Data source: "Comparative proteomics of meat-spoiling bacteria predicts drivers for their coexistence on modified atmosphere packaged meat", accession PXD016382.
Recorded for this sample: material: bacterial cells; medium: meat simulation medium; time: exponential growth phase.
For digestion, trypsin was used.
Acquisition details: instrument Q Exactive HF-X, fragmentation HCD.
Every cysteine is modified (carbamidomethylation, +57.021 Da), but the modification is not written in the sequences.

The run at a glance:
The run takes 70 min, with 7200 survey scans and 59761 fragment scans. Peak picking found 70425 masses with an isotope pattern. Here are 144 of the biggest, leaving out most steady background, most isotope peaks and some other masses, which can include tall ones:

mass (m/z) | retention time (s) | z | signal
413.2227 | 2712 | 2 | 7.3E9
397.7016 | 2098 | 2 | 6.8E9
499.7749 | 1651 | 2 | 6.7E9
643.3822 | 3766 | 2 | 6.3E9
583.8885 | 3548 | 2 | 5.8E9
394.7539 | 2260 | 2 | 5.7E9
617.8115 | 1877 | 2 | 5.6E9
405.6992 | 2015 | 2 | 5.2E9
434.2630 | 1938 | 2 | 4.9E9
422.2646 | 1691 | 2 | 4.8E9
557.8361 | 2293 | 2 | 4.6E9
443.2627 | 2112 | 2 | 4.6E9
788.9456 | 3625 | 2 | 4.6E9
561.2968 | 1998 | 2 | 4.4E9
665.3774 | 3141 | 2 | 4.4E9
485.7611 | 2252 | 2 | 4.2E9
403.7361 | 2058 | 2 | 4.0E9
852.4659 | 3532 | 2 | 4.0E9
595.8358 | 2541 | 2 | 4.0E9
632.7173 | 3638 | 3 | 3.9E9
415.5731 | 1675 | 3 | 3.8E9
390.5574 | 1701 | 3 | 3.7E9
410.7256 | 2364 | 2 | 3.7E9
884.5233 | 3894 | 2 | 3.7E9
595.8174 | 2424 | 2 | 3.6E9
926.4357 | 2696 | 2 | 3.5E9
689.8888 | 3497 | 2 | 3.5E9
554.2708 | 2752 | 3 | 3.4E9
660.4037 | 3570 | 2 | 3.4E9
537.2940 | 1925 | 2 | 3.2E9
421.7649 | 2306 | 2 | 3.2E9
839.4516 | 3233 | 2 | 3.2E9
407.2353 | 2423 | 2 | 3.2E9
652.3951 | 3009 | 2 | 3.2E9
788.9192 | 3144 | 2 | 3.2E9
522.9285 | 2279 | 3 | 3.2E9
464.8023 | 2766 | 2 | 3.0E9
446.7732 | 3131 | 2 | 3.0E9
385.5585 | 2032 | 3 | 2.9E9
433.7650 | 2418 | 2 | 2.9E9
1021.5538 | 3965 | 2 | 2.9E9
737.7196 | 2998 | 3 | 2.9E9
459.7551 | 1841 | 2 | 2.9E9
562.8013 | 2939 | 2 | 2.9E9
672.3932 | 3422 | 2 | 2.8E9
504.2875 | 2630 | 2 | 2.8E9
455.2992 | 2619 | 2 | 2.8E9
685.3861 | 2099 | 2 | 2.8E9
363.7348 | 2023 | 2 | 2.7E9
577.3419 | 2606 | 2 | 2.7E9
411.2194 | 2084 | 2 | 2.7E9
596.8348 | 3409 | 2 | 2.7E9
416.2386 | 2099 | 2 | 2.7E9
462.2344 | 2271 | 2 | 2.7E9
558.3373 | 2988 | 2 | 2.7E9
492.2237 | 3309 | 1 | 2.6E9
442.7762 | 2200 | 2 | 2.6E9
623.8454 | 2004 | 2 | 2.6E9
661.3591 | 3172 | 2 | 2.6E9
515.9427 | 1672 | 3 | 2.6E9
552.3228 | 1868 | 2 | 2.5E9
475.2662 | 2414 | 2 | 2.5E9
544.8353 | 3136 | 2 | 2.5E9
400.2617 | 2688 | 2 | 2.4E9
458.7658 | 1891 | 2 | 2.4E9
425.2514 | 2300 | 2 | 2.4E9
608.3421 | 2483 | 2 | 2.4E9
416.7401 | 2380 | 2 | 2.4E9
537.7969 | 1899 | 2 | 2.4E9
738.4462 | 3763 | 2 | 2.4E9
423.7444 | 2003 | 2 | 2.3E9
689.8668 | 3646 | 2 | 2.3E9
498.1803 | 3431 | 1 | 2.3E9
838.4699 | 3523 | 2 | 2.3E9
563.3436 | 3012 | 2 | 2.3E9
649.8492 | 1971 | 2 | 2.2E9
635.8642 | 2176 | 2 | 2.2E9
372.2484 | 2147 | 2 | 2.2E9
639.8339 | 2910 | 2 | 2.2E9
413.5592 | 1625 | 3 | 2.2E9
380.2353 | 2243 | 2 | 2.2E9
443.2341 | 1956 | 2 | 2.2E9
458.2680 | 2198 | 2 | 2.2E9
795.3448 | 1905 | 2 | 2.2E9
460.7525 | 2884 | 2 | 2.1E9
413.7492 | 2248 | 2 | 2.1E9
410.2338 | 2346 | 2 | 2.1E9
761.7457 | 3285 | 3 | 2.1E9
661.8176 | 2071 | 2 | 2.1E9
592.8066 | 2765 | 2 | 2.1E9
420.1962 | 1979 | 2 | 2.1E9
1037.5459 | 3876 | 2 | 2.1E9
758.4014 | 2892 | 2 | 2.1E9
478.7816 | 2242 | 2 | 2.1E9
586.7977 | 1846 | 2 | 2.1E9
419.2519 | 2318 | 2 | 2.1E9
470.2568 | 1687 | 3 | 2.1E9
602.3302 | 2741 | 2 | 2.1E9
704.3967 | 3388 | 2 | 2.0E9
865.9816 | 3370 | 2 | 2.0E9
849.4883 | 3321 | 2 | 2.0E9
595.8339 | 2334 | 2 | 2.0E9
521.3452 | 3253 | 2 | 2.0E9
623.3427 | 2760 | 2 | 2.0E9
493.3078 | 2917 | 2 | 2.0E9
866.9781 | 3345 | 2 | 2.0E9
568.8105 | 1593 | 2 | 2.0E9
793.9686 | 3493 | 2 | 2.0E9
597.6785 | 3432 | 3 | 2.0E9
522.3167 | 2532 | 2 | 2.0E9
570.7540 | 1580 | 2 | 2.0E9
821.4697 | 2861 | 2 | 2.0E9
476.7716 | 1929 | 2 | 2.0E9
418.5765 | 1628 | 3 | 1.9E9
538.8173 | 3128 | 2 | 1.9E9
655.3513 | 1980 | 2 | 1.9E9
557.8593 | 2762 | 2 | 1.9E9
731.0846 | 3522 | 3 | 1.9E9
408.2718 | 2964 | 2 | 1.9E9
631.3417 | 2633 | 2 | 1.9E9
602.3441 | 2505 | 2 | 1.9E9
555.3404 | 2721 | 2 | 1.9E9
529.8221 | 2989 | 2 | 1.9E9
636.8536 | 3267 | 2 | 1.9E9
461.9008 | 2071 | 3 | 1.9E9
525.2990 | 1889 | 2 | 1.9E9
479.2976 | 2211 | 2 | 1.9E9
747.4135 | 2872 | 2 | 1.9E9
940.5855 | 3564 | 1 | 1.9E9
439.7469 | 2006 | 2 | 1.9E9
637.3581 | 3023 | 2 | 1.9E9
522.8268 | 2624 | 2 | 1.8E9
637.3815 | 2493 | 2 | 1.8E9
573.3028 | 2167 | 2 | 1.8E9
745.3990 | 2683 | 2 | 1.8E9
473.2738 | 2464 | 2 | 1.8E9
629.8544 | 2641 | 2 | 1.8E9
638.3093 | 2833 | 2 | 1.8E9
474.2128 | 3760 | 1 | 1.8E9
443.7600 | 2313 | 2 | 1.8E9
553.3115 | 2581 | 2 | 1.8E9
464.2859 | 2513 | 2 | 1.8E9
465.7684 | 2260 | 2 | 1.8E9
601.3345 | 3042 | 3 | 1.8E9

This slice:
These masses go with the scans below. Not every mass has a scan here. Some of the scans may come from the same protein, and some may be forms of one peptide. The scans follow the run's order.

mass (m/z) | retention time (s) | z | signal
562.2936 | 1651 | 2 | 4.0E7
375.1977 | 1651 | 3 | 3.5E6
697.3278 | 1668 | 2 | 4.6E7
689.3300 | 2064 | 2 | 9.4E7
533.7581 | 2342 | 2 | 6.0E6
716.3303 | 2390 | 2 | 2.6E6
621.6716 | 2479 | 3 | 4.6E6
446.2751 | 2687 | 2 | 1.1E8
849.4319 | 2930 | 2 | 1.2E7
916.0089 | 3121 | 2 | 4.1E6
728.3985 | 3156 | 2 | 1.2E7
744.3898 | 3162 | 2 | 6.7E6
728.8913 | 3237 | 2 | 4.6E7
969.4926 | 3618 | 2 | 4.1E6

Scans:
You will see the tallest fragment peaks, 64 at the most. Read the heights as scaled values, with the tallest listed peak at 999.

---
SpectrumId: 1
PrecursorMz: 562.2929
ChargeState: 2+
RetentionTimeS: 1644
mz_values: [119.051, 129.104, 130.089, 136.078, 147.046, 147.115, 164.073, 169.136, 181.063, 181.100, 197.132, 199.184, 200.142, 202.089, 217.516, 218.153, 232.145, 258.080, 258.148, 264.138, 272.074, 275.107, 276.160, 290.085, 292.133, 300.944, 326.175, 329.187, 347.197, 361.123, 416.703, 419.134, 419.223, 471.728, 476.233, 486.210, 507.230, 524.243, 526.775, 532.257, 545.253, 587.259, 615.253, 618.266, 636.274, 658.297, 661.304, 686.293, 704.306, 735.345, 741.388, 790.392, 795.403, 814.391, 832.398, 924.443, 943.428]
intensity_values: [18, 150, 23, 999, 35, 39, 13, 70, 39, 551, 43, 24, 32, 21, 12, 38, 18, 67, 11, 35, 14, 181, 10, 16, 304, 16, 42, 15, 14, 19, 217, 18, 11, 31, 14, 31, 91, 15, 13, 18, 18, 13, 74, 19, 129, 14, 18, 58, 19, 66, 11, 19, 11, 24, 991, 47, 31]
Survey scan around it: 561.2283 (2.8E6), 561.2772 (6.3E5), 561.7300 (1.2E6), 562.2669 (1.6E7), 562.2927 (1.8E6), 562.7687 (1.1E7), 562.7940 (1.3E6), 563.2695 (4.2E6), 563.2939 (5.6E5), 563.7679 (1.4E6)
Suggested sequence: AKEQDYLEK
Chance of being right: 99%
Close rivals: none
Peak assignments: 129.104 -> y1-H2O, 130.089 -> y1-NH3, 136.078 -> imm Y, 147.115 -> y1, 200.142 -> b2, 258.148 -> y2-H2O, 276.160 -> y2, 329.187 -> b3, 526.775 -> y8^2, 735.345 -> b6, 795.403 -> y6, 924.443 -> y7

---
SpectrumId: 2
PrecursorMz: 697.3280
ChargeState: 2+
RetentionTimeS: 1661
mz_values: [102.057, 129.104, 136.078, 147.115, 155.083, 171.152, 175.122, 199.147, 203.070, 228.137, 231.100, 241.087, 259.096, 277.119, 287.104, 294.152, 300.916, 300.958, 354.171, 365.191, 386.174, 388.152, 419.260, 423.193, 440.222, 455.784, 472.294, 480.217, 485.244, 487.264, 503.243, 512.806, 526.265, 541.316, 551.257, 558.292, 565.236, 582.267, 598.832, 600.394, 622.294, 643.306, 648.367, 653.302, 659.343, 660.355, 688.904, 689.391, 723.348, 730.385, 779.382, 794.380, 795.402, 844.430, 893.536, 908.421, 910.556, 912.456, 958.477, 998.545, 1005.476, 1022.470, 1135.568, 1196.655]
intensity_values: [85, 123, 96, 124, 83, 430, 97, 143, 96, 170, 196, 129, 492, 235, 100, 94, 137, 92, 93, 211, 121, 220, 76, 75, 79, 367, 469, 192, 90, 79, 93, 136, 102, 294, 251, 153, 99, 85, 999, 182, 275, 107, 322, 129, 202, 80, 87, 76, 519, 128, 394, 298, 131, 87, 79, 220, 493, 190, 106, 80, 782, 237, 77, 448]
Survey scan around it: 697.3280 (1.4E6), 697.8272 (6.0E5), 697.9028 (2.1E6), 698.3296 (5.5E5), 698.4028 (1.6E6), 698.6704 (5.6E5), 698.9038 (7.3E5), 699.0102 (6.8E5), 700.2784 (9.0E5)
Suggested sequence: EELNNATAADAM[+15.9949]K
Chance of being right: 99%
Close rivals: none
Peak assignments: 102.057 -> a1, 129.104 -> y1-H2O, 147.115 -> y1, 231.100 -> a2, 241.087 -> b2-H2O, 259.096 -> b2, 294.152 -> y2, 354.171 -> b3-H2O, 365.191 -> y3, 480.217 -> y4, 551.257 -> y5, 558.292 -> y6-CH4SO, 622.294 -> y6, 653.302 -> b6-H2O, 659.343 -> y7-CH4SO, 723.348 -> y7, 730.385 -> y8-CH4SO, 794.380 -> y8, 844.430 -> y9-CH4SO, 908.421 -> y9, 958.477 -> y10-CH4SO, 1022.470 -> y10

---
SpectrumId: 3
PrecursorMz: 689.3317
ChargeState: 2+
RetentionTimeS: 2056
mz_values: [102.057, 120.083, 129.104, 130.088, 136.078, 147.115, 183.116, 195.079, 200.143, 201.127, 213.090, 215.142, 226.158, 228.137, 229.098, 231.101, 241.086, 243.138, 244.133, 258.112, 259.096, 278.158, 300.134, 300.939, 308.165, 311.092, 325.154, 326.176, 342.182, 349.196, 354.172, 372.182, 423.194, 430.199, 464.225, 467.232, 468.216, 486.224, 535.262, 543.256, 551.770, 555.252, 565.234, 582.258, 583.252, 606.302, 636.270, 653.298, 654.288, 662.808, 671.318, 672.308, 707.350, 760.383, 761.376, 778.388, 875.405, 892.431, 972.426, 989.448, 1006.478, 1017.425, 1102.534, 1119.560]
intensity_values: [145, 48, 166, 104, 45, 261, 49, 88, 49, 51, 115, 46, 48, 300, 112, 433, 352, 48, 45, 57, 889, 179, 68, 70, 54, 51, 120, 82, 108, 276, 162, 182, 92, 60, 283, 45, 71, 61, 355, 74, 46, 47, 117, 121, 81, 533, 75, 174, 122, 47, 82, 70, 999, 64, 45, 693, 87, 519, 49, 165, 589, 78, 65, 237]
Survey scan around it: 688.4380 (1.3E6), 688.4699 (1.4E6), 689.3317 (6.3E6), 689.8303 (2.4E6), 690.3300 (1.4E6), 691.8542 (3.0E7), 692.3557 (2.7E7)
Against scan 2, the neutral mass is about 15.99 Da lighter. The peaks in common include that scan's b2 and y1. Moved by the same mass: scan 2's y2 to 278.158, y3 to 349.196, y4 to 464.225, y5 to 535.262, y6 to 606.302.
Suggested sequence: EELNNATAADAMK
Chance of being right: 99%
Close rivals: none
Peak assignments: 102.057 -> a1, 129.104 -> y1-H2O, 130.088 -> y1-NH3, 147.115 -> y1, 200.143 -> int. LN-CO, 215.142 -> int. EL-CO, 228.137 -> int. LN, 229.098 -> int. NN, 231.101 -> a2, 241.086 -> b2-H2O, 243.138 -> int. EL, 244.133 -> int. ATA, 258.112 -> int. AAD, 259.096 -> b2, 278.158 -> y2, 300.134 -> int. NNA, 342.182 -> int. LNN, 349.196 -> y3, 372.182 -> b3, 464.225 -> y4, 468.216 -> b4-H2O, 486.224 -> b4, 535.262 -> y5, 551.770 -> y11-NH3^2, 582.258 -> b5-H2O, 606.302 -> y6, 653.298 -> b6-H2O, 654.288 -> b6-NH3, 707.350 -> y7, 760.383 -> y8-H2O, 778.388 -> y8, 875.405 -> y9-NH3, 892.431 -> y9, 989.448 -> y10-NH3, 1006.478 -> y10, 1102.534 -> y11-NH3, 1119.560 -> y11

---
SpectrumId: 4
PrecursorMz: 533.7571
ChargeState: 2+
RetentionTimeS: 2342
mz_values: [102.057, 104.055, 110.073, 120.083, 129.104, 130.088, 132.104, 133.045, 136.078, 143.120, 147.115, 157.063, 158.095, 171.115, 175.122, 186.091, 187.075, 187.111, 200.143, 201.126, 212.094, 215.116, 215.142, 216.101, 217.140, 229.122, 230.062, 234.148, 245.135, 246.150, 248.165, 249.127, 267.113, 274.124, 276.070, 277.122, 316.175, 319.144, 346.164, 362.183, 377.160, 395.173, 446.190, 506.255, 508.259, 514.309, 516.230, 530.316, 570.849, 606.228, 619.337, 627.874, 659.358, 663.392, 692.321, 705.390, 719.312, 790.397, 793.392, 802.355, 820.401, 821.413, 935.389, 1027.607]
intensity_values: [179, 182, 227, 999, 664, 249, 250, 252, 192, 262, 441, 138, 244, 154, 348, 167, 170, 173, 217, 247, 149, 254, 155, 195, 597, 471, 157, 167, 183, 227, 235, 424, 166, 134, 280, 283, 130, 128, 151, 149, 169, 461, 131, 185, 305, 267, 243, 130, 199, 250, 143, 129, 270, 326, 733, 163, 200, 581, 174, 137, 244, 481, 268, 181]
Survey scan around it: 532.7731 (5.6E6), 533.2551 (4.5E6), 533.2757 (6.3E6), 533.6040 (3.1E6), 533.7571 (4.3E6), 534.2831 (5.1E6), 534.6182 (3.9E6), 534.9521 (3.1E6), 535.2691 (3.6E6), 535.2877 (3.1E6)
Suggested sequence: SDKDCLTNI isolated at M+1
Chance of being right: 85%
Close rivals: none
Peak assignments: 132.104 -> y1, 133.045 -> imm C(cam), 229.122 -> y2-NH3, 246.150 -> y2, 446.190 -> b4, 606.228 -> b5, 719.312 -> b6, 802.355 -> b7-H2O

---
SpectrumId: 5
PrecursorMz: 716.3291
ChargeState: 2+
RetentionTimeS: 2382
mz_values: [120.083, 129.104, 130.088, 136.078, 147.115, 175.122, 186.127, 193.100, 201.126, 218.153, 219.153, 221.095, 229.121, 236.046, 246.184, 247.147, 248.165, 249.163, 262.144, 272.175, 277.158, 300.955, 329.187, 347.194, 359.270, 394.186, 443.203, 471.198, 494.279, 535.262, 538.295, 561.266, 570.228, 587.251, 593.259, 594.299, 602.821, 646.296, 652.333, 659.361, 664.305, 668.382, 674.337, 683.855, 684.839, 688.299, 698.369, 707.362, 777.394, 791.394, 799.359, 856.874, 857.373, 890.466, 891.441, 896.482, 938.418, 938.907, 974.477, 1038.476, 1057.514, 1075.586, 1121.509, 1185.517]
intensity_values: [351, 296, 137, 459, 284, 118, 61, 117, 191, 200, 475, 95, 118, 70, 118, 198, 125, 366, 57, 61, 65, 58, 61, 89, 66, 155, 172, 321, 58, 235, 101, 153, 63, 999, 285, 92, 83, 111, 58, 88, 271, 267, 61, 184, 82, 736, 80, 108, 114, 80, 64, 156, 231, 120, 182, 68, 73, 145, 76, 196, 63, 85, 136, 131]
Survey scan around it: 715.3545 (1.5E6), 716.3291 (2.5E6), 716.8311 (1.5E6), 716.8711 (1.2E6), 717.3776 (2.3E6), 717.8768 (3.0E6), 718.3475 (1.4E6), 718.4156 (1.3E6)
Suggested sequence: FVM[+15.9949]M[+15.9949]NIEGMEAK
Chance of being right: 99%
Close rivals: none
Peak assignments: 120.083 -> imm F, 129.104 -> y1-H2O, 130.088 -> y1-NH3, 147.115 -> y1, 201.126 -> y2-NH3, 218.153 -> y2, 219.153 -> a2, 247.147 -> b2, 329.187 -> y3-H2O, 347.194 -> y3, 394.186 -> b3, 535.262 -> y5, 593.259 -> y10^2, 646.296 -> y6-H2O, 664.305 -> y6, 777.394 -> y7, 891.441 -> y8, 974.477 -> y9-CH4SO, 1038.476 -> y9, 1121.509 -> y10-CH4SO, 1185.517 -> y10

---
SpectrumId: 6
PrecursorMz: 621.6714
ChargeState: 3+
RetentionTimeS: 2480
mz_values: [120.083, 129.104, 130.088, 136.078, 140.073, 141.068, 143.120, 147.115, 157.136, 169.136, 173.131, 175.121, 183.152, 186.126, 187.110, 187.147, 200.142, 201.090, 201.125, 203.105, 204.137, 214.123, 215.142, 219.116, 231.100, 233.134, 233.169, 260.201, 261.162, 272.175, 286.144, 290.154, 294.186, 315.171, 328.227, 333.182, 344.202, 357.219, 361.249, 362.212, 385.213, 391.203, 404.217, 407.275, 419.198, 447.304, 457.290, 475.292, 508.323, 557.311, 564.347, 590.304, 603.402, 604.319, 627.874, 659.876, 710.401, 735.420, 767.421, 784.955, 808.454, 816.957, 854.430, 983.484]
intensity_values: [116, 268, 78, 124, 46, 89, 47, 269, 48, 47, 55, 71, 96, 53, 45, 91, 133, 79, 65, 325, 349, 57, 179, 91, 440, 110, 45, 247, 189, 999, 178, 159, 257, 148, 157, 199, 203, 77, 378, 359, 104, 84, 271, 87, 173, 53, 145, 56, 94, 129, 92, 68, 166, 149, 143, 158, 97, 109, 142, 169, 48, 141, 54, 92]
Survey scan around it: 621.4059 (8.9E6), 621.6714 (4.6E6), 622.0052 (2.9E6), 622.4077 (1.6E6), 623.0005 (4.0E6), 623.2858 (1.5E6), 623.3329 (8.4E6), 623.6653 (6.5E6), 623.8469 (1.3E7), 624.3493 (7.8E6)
Suggested sequence: TEVNTPLSRPITM[+15.9949]M[+15.9949]IK
Chance of being right: 90%
Close rivals: none
Peak assignments: 129.104 -> y1-H2O, 130.088 -> y1-NH3, 147.115 -> y1, 203.105 -> a2, 231.100 -> b2, 260.201 -> y2, 627.874 -> y11-CH4SO^2, 659.876 -> y11^2, 710.401 -> y12^2, 735.420 -> y13-CH4SO^2, 767.421 -> y13^2, 784.955 -> y14-CH4SO^2, 816.957 -> y14^2

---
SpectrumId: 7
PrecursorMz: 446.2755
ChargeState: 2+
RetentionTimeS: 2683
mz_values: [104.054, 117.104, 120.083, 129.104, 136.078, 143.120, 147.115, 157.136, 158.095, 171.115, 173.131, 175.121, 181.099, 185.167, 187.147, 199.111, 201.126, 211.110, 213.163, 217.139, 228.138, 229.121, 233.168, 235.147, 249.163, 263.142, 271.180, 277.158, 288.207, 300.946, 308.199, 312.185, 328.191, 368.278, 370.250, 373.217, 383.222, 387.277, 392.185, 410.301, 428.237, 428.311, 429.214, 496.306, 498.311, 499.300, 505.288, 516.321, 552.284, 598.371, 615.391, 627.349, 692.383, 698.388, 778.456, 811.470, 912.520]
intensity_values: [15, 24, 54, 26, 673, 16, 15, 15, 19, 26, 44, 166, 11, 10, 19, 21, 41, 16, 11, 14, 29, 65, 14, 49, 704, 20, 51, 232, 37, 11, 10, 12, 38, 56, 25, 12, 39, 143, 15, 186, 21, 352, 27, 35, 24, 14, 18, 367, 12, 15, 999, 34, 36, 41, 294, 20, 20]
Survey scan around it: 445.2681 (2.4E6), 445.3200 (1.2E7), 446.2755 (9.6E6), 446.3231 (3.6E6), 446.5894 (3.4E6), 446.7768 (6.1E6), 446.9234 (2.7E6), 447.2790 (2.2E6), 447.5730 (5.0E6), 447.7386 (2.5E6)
Suggested sequence: LYVEVIR
Chance of being right: 99%
Close rivals: none
Peak assignments: 136.078 -> imm Y, 158.095 -> y1-NH3, 175.121 -> y1, 185.167 -> int. VI-CO, 201.126 -> int. VE-CO, 211.110 -> int. VE-H2O, 213.163 -> int. VI, 229.121 -> int. VE, 235.147 -> int. YV-CO, 249.163 -> a2, 263.142 -> int. YV, 271.180 -> y2-NH3, 277.158 -> b2, 288.207 -> y2, 308.199 -> y5^2, 328.191 -> int. VEV, 370.250 -> y3-NH3, 387.277 -> y3, 392.185 -> int. YVE, 498.311 -> y4-H2O, 499.300 -> y4-NH3, 516.321 -> y4, 615.391 -> y5, 778.456 -> y6
Probably co-isolated: VQTPTLAMIAHR, charge 3, m/z 446.59; its peaks: 228.138 -> b2, 383.222 -> y3, 496.306 -> y4, 627.349 -> y5, 698.388 -> y6, 811.470 -> y7, 912.520 -> y8

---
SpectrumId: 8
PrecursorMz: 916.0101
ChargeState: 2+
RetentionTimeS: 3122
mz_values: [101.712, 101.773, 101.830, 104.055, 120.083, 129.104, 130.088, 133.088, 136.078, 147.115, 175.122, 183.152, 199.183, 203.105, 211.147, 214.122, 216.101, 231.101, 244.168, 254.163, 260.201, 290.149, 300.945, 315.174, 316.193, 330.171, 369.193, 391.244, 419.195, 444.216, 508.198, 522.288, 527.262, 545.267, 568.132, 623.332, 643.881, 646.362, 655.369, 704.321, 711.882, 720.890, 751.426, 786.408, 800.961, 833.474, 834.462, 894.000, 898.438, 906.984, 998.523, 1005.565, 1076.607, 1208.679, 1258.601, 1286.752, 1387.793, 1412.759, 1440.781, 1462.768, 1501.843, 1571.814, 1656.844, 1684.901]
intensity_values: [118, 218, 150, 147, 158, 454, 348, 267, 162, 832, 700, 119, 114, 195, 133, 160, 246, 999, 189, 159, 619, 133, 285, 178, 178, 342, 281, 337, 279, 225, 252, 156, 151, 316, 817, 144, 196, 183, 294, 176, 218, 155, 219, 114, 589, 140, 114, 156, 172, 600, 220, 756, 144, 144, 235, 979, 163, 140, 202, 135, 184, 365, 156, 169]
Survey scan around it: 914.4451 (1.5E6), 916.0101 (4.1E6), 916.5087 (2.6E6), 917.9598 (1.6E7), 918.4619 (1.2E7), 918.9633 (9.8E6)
Relative to scan 6, this peptide measures about 31.99 Da lighter. The peaks in common include scan 6's b2, y1 and y2. Shifted by that mass, divided by the ion's charge: that scan's y11^2 to 643.881, y13^2 to 751.426, y14^2 to 800.961.
Suggested sequence: TEVNTPLSRPITMMIK
Chance of being right: 99%
Close rivals: none
Peak assignments: 104.055 -> imm M, 129.104 -> y1-H2O, 130.088 -> y1-NH3, 147.115 -> y1, 183.152 -> int. PL-CO, 203.105 -> a2, 211.147 -> int. PL, 214.122 -> int. VN, 216.101 -> int. NT, 231.101 -> b2, 254.163 -> int. RP, 260.201 -> y2, 330.171 -> b3, 391.244 -> y3, 444.216 -> b4, 522.288 -> y4, 545.267 -> b5, 623.332 -> y5, 643.881 -> y11^2, 646.362 -> b12-H2O^2, 655.369 -> b12^2, 711.882 -> b13-H2O^2, 720.890 -> b13^2, 751.426 -> y13^2, 786.408 -> b14^2, 800.961 -> y14^2, 833.474 -> y7, 1076.607 -> y9, 1208.679 -> b11, 1286.752 -> y11, 1387.793 -> y12, 1440.781 -> b13, 1501.843 -> y13, 1571.814 -> b14, 1684.901 -> b15

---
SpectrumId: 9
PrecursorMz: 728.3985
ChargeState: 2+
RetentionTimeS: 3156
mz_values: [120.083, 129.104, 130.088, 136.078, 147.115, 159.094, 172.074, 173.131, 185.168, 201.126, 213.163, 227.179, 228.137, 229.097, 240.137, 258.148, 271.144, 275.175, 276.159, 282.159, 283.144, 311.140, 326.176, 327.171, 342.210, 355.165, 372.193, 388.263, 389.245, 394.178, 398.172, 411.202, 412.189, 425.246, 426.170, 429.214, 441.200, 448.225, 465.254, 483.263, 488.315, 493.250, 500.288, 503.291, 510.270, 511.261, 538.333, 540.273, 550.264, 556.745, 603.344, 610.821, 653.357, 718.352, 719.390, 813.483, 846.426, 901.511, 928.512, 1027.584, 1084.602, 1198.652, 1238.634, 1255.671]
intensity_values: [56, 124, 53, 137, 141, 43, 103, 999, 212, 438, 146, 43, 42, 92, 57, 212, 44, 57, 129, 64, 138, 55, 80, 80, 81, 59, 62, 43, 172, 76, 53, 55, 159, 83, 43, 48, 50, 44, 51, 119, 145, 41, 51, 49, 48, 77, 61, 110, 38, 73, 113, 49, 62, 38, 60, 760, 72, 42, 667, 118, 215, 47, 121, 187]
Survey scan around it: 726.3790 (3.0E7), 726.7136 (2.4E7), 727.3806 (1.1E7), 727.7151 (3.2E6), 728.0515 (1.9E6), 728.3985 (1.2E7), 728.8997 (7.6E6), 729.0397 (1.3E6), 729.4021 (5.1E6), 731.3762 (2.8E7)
Suggested sequence: SLGNGVDPIDVIEK
Chance of being right: 99%
Close rivals: none
Peak assignments: 129.104 -> y1-H2O, 130.088 -> y1-NH3, 147.115 -> y1, 172.074 -> int. GN, 173.131 -> a2, 185.168 -> int. VI-CO, 201.126 -> b2, 213.163 -> int. VI, 229.097 -> int. GNG, 240.137 -> b3-H2O, 258.148 -> b3, 271.144 -> int. NGV, 276.159 -> y2, 326.176 -> int. DPI, 342.210 -> int. VIE, 355.165 -> b4-NH3, 372.193 -> b4, 389.245 -> y3, 411.202 -> b5-H2O, 412.189 -> b5-NH3, 425.246 -> int. VDPI, 429.214 -> b5, 488.315 -> y4, 510.270 -> b6-H2O, 511.261 -> b6-NH3, 538.333 -> int. PIDVI, 603.344 -> y5, 719.390 -> parent-H2O^2, 813.483 -> y7, 928.512 -> y8, 1027.584 -> y9, 1084.602 -> y10, 1198.652 -> y11, 1238.634 -> y12-NH3, 1255.671 -> y12

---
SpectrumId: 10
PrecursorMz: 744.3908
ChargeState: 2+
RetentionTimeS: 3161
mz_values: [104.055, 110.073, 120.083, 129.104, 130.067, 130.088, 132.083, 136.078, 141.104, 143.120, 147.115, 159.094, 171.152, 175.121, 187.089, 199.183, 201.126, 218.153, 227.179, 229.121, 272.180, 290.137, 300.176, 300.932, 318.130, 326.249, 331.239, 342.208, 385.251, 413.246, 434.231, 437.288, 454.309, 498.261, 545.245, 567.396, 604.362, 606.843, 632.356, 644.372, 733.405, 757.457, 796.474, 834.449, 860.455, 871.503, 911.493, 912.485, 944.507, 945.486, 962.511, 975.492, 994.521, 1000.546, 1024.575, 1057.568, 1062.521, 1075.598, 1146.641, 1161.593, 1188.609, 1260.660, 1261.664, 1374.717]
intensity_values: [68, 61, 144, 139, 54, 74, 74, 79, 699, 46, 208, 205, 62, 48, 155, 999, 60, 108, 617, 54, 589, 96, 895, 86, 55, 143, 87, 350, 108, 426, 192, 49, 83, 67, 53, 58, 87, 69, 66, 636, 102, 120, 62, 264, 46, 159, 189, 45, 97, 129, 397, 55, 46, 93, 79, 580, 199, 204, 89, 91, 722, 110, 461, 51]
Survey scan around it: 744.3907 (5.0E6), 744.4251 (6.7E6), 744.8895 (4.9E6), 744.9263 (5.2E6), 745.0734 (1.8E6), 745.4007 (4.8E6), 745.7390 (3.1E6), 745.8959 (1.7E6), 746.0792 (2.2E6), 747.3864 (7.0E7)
Suggested sequence: IWMGENLPISAEK
Chance of being right: 98%
Close rivals: none
Peak assignments: 104.055 -> imm M, 129.104 -> y1-H2O, 130.088 -> y1-NH3, 147.115 -> y1, 159.094 -> imm W, 272.180 -> a2, 300.176 -> b2, 434.231 -> y4, 498.261 -> int. PISAE, 644.372 -> y6, 757.457 -> y7, 871.503 -> y8, 1000.546 -> y9, 1057.568 -> y10, 1188.609 -> y11
Probably co-isolated: IIDAIQTECLLAK, charge 2, m/z 744.42; its peaks: 218.153 -> y2, 227.179 -> b2, 331.239 -> y3, 342.208 -> b3, 413.246 -> b4, 604.362 -> y5, 733.405 -> y6, 834.449 -> y7, 962.511 -> y8, 1075.598 -> y9, 1146.641 -> y10, 1261.664 -> y11

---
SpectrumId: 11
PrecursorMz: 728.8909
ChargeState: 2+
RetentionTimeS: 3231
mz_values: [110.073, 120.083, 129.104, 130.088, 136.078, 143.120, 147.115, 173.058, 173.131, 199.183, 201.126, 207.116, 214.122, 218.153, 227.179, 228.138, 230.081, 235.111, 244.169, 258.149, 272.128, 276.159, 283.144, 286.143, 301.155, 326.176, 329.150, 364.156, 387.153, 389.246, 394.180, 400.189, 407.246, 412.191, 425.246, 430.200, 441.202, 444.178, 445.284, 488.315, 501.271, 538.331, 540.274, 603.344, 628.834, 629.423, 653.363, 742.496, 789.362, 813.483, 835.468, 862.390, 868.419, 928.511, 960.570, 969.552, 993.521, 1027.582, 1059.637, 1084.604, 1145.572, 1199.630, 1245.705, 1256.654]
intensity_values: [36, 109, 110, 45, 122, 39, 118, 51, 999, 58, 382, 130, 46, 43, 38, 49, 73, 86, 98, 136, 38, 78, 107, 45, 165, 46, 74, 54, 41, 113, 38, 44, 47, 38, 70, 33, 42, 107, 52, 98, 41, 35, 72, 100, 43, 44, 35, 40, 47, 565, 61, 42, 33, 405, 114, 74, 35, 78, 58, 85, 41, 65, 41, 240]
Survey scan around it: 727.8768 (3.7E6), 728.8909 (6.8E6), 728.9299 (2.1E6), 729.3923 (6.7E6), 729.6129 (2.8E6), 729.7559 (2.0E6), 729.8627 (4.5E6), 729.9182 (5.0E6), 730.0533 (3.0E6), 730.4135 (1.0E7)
Against scan 9, this peptide measures about 0.98 Da heavier. Recurring here: scan 9's y2, y3, y4, y5, y7, y8, y9 and y10. Moved by the same mass: that scan's b5 to 430.200, y11 to 1199.630, y12 to 1256.654.
Suggested sequence: SLGN[+0.9840]GVDPIDVIEK
Chance of being right: 99%
Close rivals: none
Peak assignments: 129.104 -> y1-H2O, 130.088 -> y1-NH3, 147.115 -> y1, 173.058 -> int. GN[+0.9840], 173.131 -> a2, 201.126 -> b2, 230.081 -> int. GN[+0.9840]G, 258.149 -> b3, 272.128 -> int. N[+0.9840]GV, 276.159 -> y2, 286.143 -> int. LGN[+0.9840], 326.176 -> int. DPI, 329.150 -> int. GN[+0.9840]GV, 389.246 -> y3, 407.246 -> y7^2, 412.191 -> b5-H2O, 425.246 -> int. VDPI, 430.200 -> b5, 441.202 -> int. DPID, 488.315 -> y4, 538.331 -> int. PIDVI, 603.344 -> y5, 628.834 -> y12^2, 813.483 -> y7, 928.511 -> y8, 1027.582 -> y9, 1084.604 -> y10, 1199.630 -> y11, 1256.654 -> y12

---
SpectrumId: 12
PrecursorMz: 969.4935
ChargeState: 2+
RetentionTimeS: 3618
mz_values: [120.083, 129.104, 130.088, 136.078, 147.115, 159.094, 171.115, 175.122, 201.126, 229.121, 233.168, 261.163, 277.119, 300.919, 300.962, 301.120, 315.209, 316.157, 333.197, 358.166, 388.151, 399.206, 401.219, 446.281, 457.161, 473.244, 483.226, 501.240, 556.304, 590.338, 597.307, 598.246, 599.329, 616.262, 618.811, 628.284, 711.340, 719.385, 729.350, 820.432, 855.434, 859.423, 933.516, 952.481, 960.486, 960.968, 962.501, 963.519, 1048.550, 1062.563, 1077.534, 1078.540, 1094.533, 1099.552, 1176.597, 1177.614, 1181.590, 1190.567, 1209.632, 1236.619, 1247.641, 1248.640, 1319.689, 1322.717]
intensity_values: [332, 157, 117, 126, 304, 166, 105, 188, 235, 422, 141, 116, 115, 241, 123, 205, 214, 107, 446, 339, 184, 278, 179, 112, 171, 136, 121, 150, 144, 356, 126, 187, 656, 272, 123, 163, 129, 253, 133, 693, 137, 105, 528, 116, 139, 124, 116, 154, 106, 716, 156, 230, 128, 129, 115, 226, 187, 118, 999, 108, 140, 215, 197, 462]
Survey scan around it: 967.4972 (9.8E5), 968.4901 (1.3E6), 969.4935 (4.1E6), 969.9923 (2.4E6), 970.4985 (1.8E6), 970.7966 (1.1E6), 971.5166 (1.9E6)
Suggested sequence: IDSN[+0.9840]GQLFEITEGSIWK
Chance of being right: 98%
Close rivals: none
Peak assignments: 120.083 -> imm F, 129.104 -> y1-H2O, 130.088 -> y1-NH3, 147.115 -> y1, 159.094 -> imm W, 201.126 -> a2, 229.121 -> b2, 233.168 -> int. LF-CO, 261.163 -> int. LF, 301.120 -> int. N[+0.9840]GQ, 316.157 -> b3, 333.197 -> y2, 388.151 -> int. SN[+0.9840]GQ, 446.281 -> y3, 590.338 -> y5, 616.262 -> b6, 711.340 -> b7-H2O, 719.385 -> y6, 729.350 -> b7, 820.432 -> y7, 855.434 -> y15^2, 933.516 -> y8, 960.486 -> parent-H2O^2, 1062.563 -> y9, 1209.632 -> y10, 1322.717 -> y11

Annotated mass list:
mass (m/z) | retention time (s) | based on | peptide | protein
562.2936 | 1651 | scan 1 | AKEQDYLEK | valS
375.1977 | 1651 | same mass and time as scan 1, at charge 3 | AKEQDYLEK | valS
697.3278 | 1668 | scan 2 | EELNNATAADAM[+15.9949]K | valS
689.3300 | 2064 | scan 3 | EELNNATAADAMK | valS
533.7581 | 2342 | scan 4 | SDKDCLTNI isolated at M+1 | MEKHLA domain-containing protein (A0A291BXK8)
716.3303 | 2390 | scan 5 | FVM[+15.9949]M[+15.9949]NIEGMEAK | valS
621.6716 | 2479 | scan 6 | TEVNTPLSRPITM[+15.9949]M[+15.9949]IK | valS
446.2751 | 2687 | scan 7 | LYVEVIR | valS
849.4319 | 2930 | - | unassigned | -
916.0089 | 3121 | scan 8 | TEVNTPLSRPITMMIK | valS
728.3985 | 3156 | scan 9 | SLGNGVDPIDVIEK | valS
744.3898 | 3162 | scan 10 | IWMGENLPISAEK | MEKHLA domain-containing protein (A0A291BXK8)
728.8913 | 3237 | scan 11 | SLGN[+0.9840]GVDPIDVIEK | valS
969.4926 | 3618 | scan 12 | IDSN[+0.9840]GQLFEITEGSIWK | MEKHLA domain-containing protein (A0A291BXK8)

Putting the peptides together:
- Scans 1, 2, 3, 5, 6, 7, 8, 9 and 11: 6 peptides of Valine--tRNA ligase (valS, A0A291C1F8). These scans cover residues 527-540, 583-594, 714-733, 740-755 and 857-865 of its 879 residues.
- Scans 4, 10 and 12: 3 peptides of MEKHLA domain-containing protein (CNY62_05715, A0A291BXK8). These scans cover residues 22-34, 118-134 and 151-159 of its 159 residues.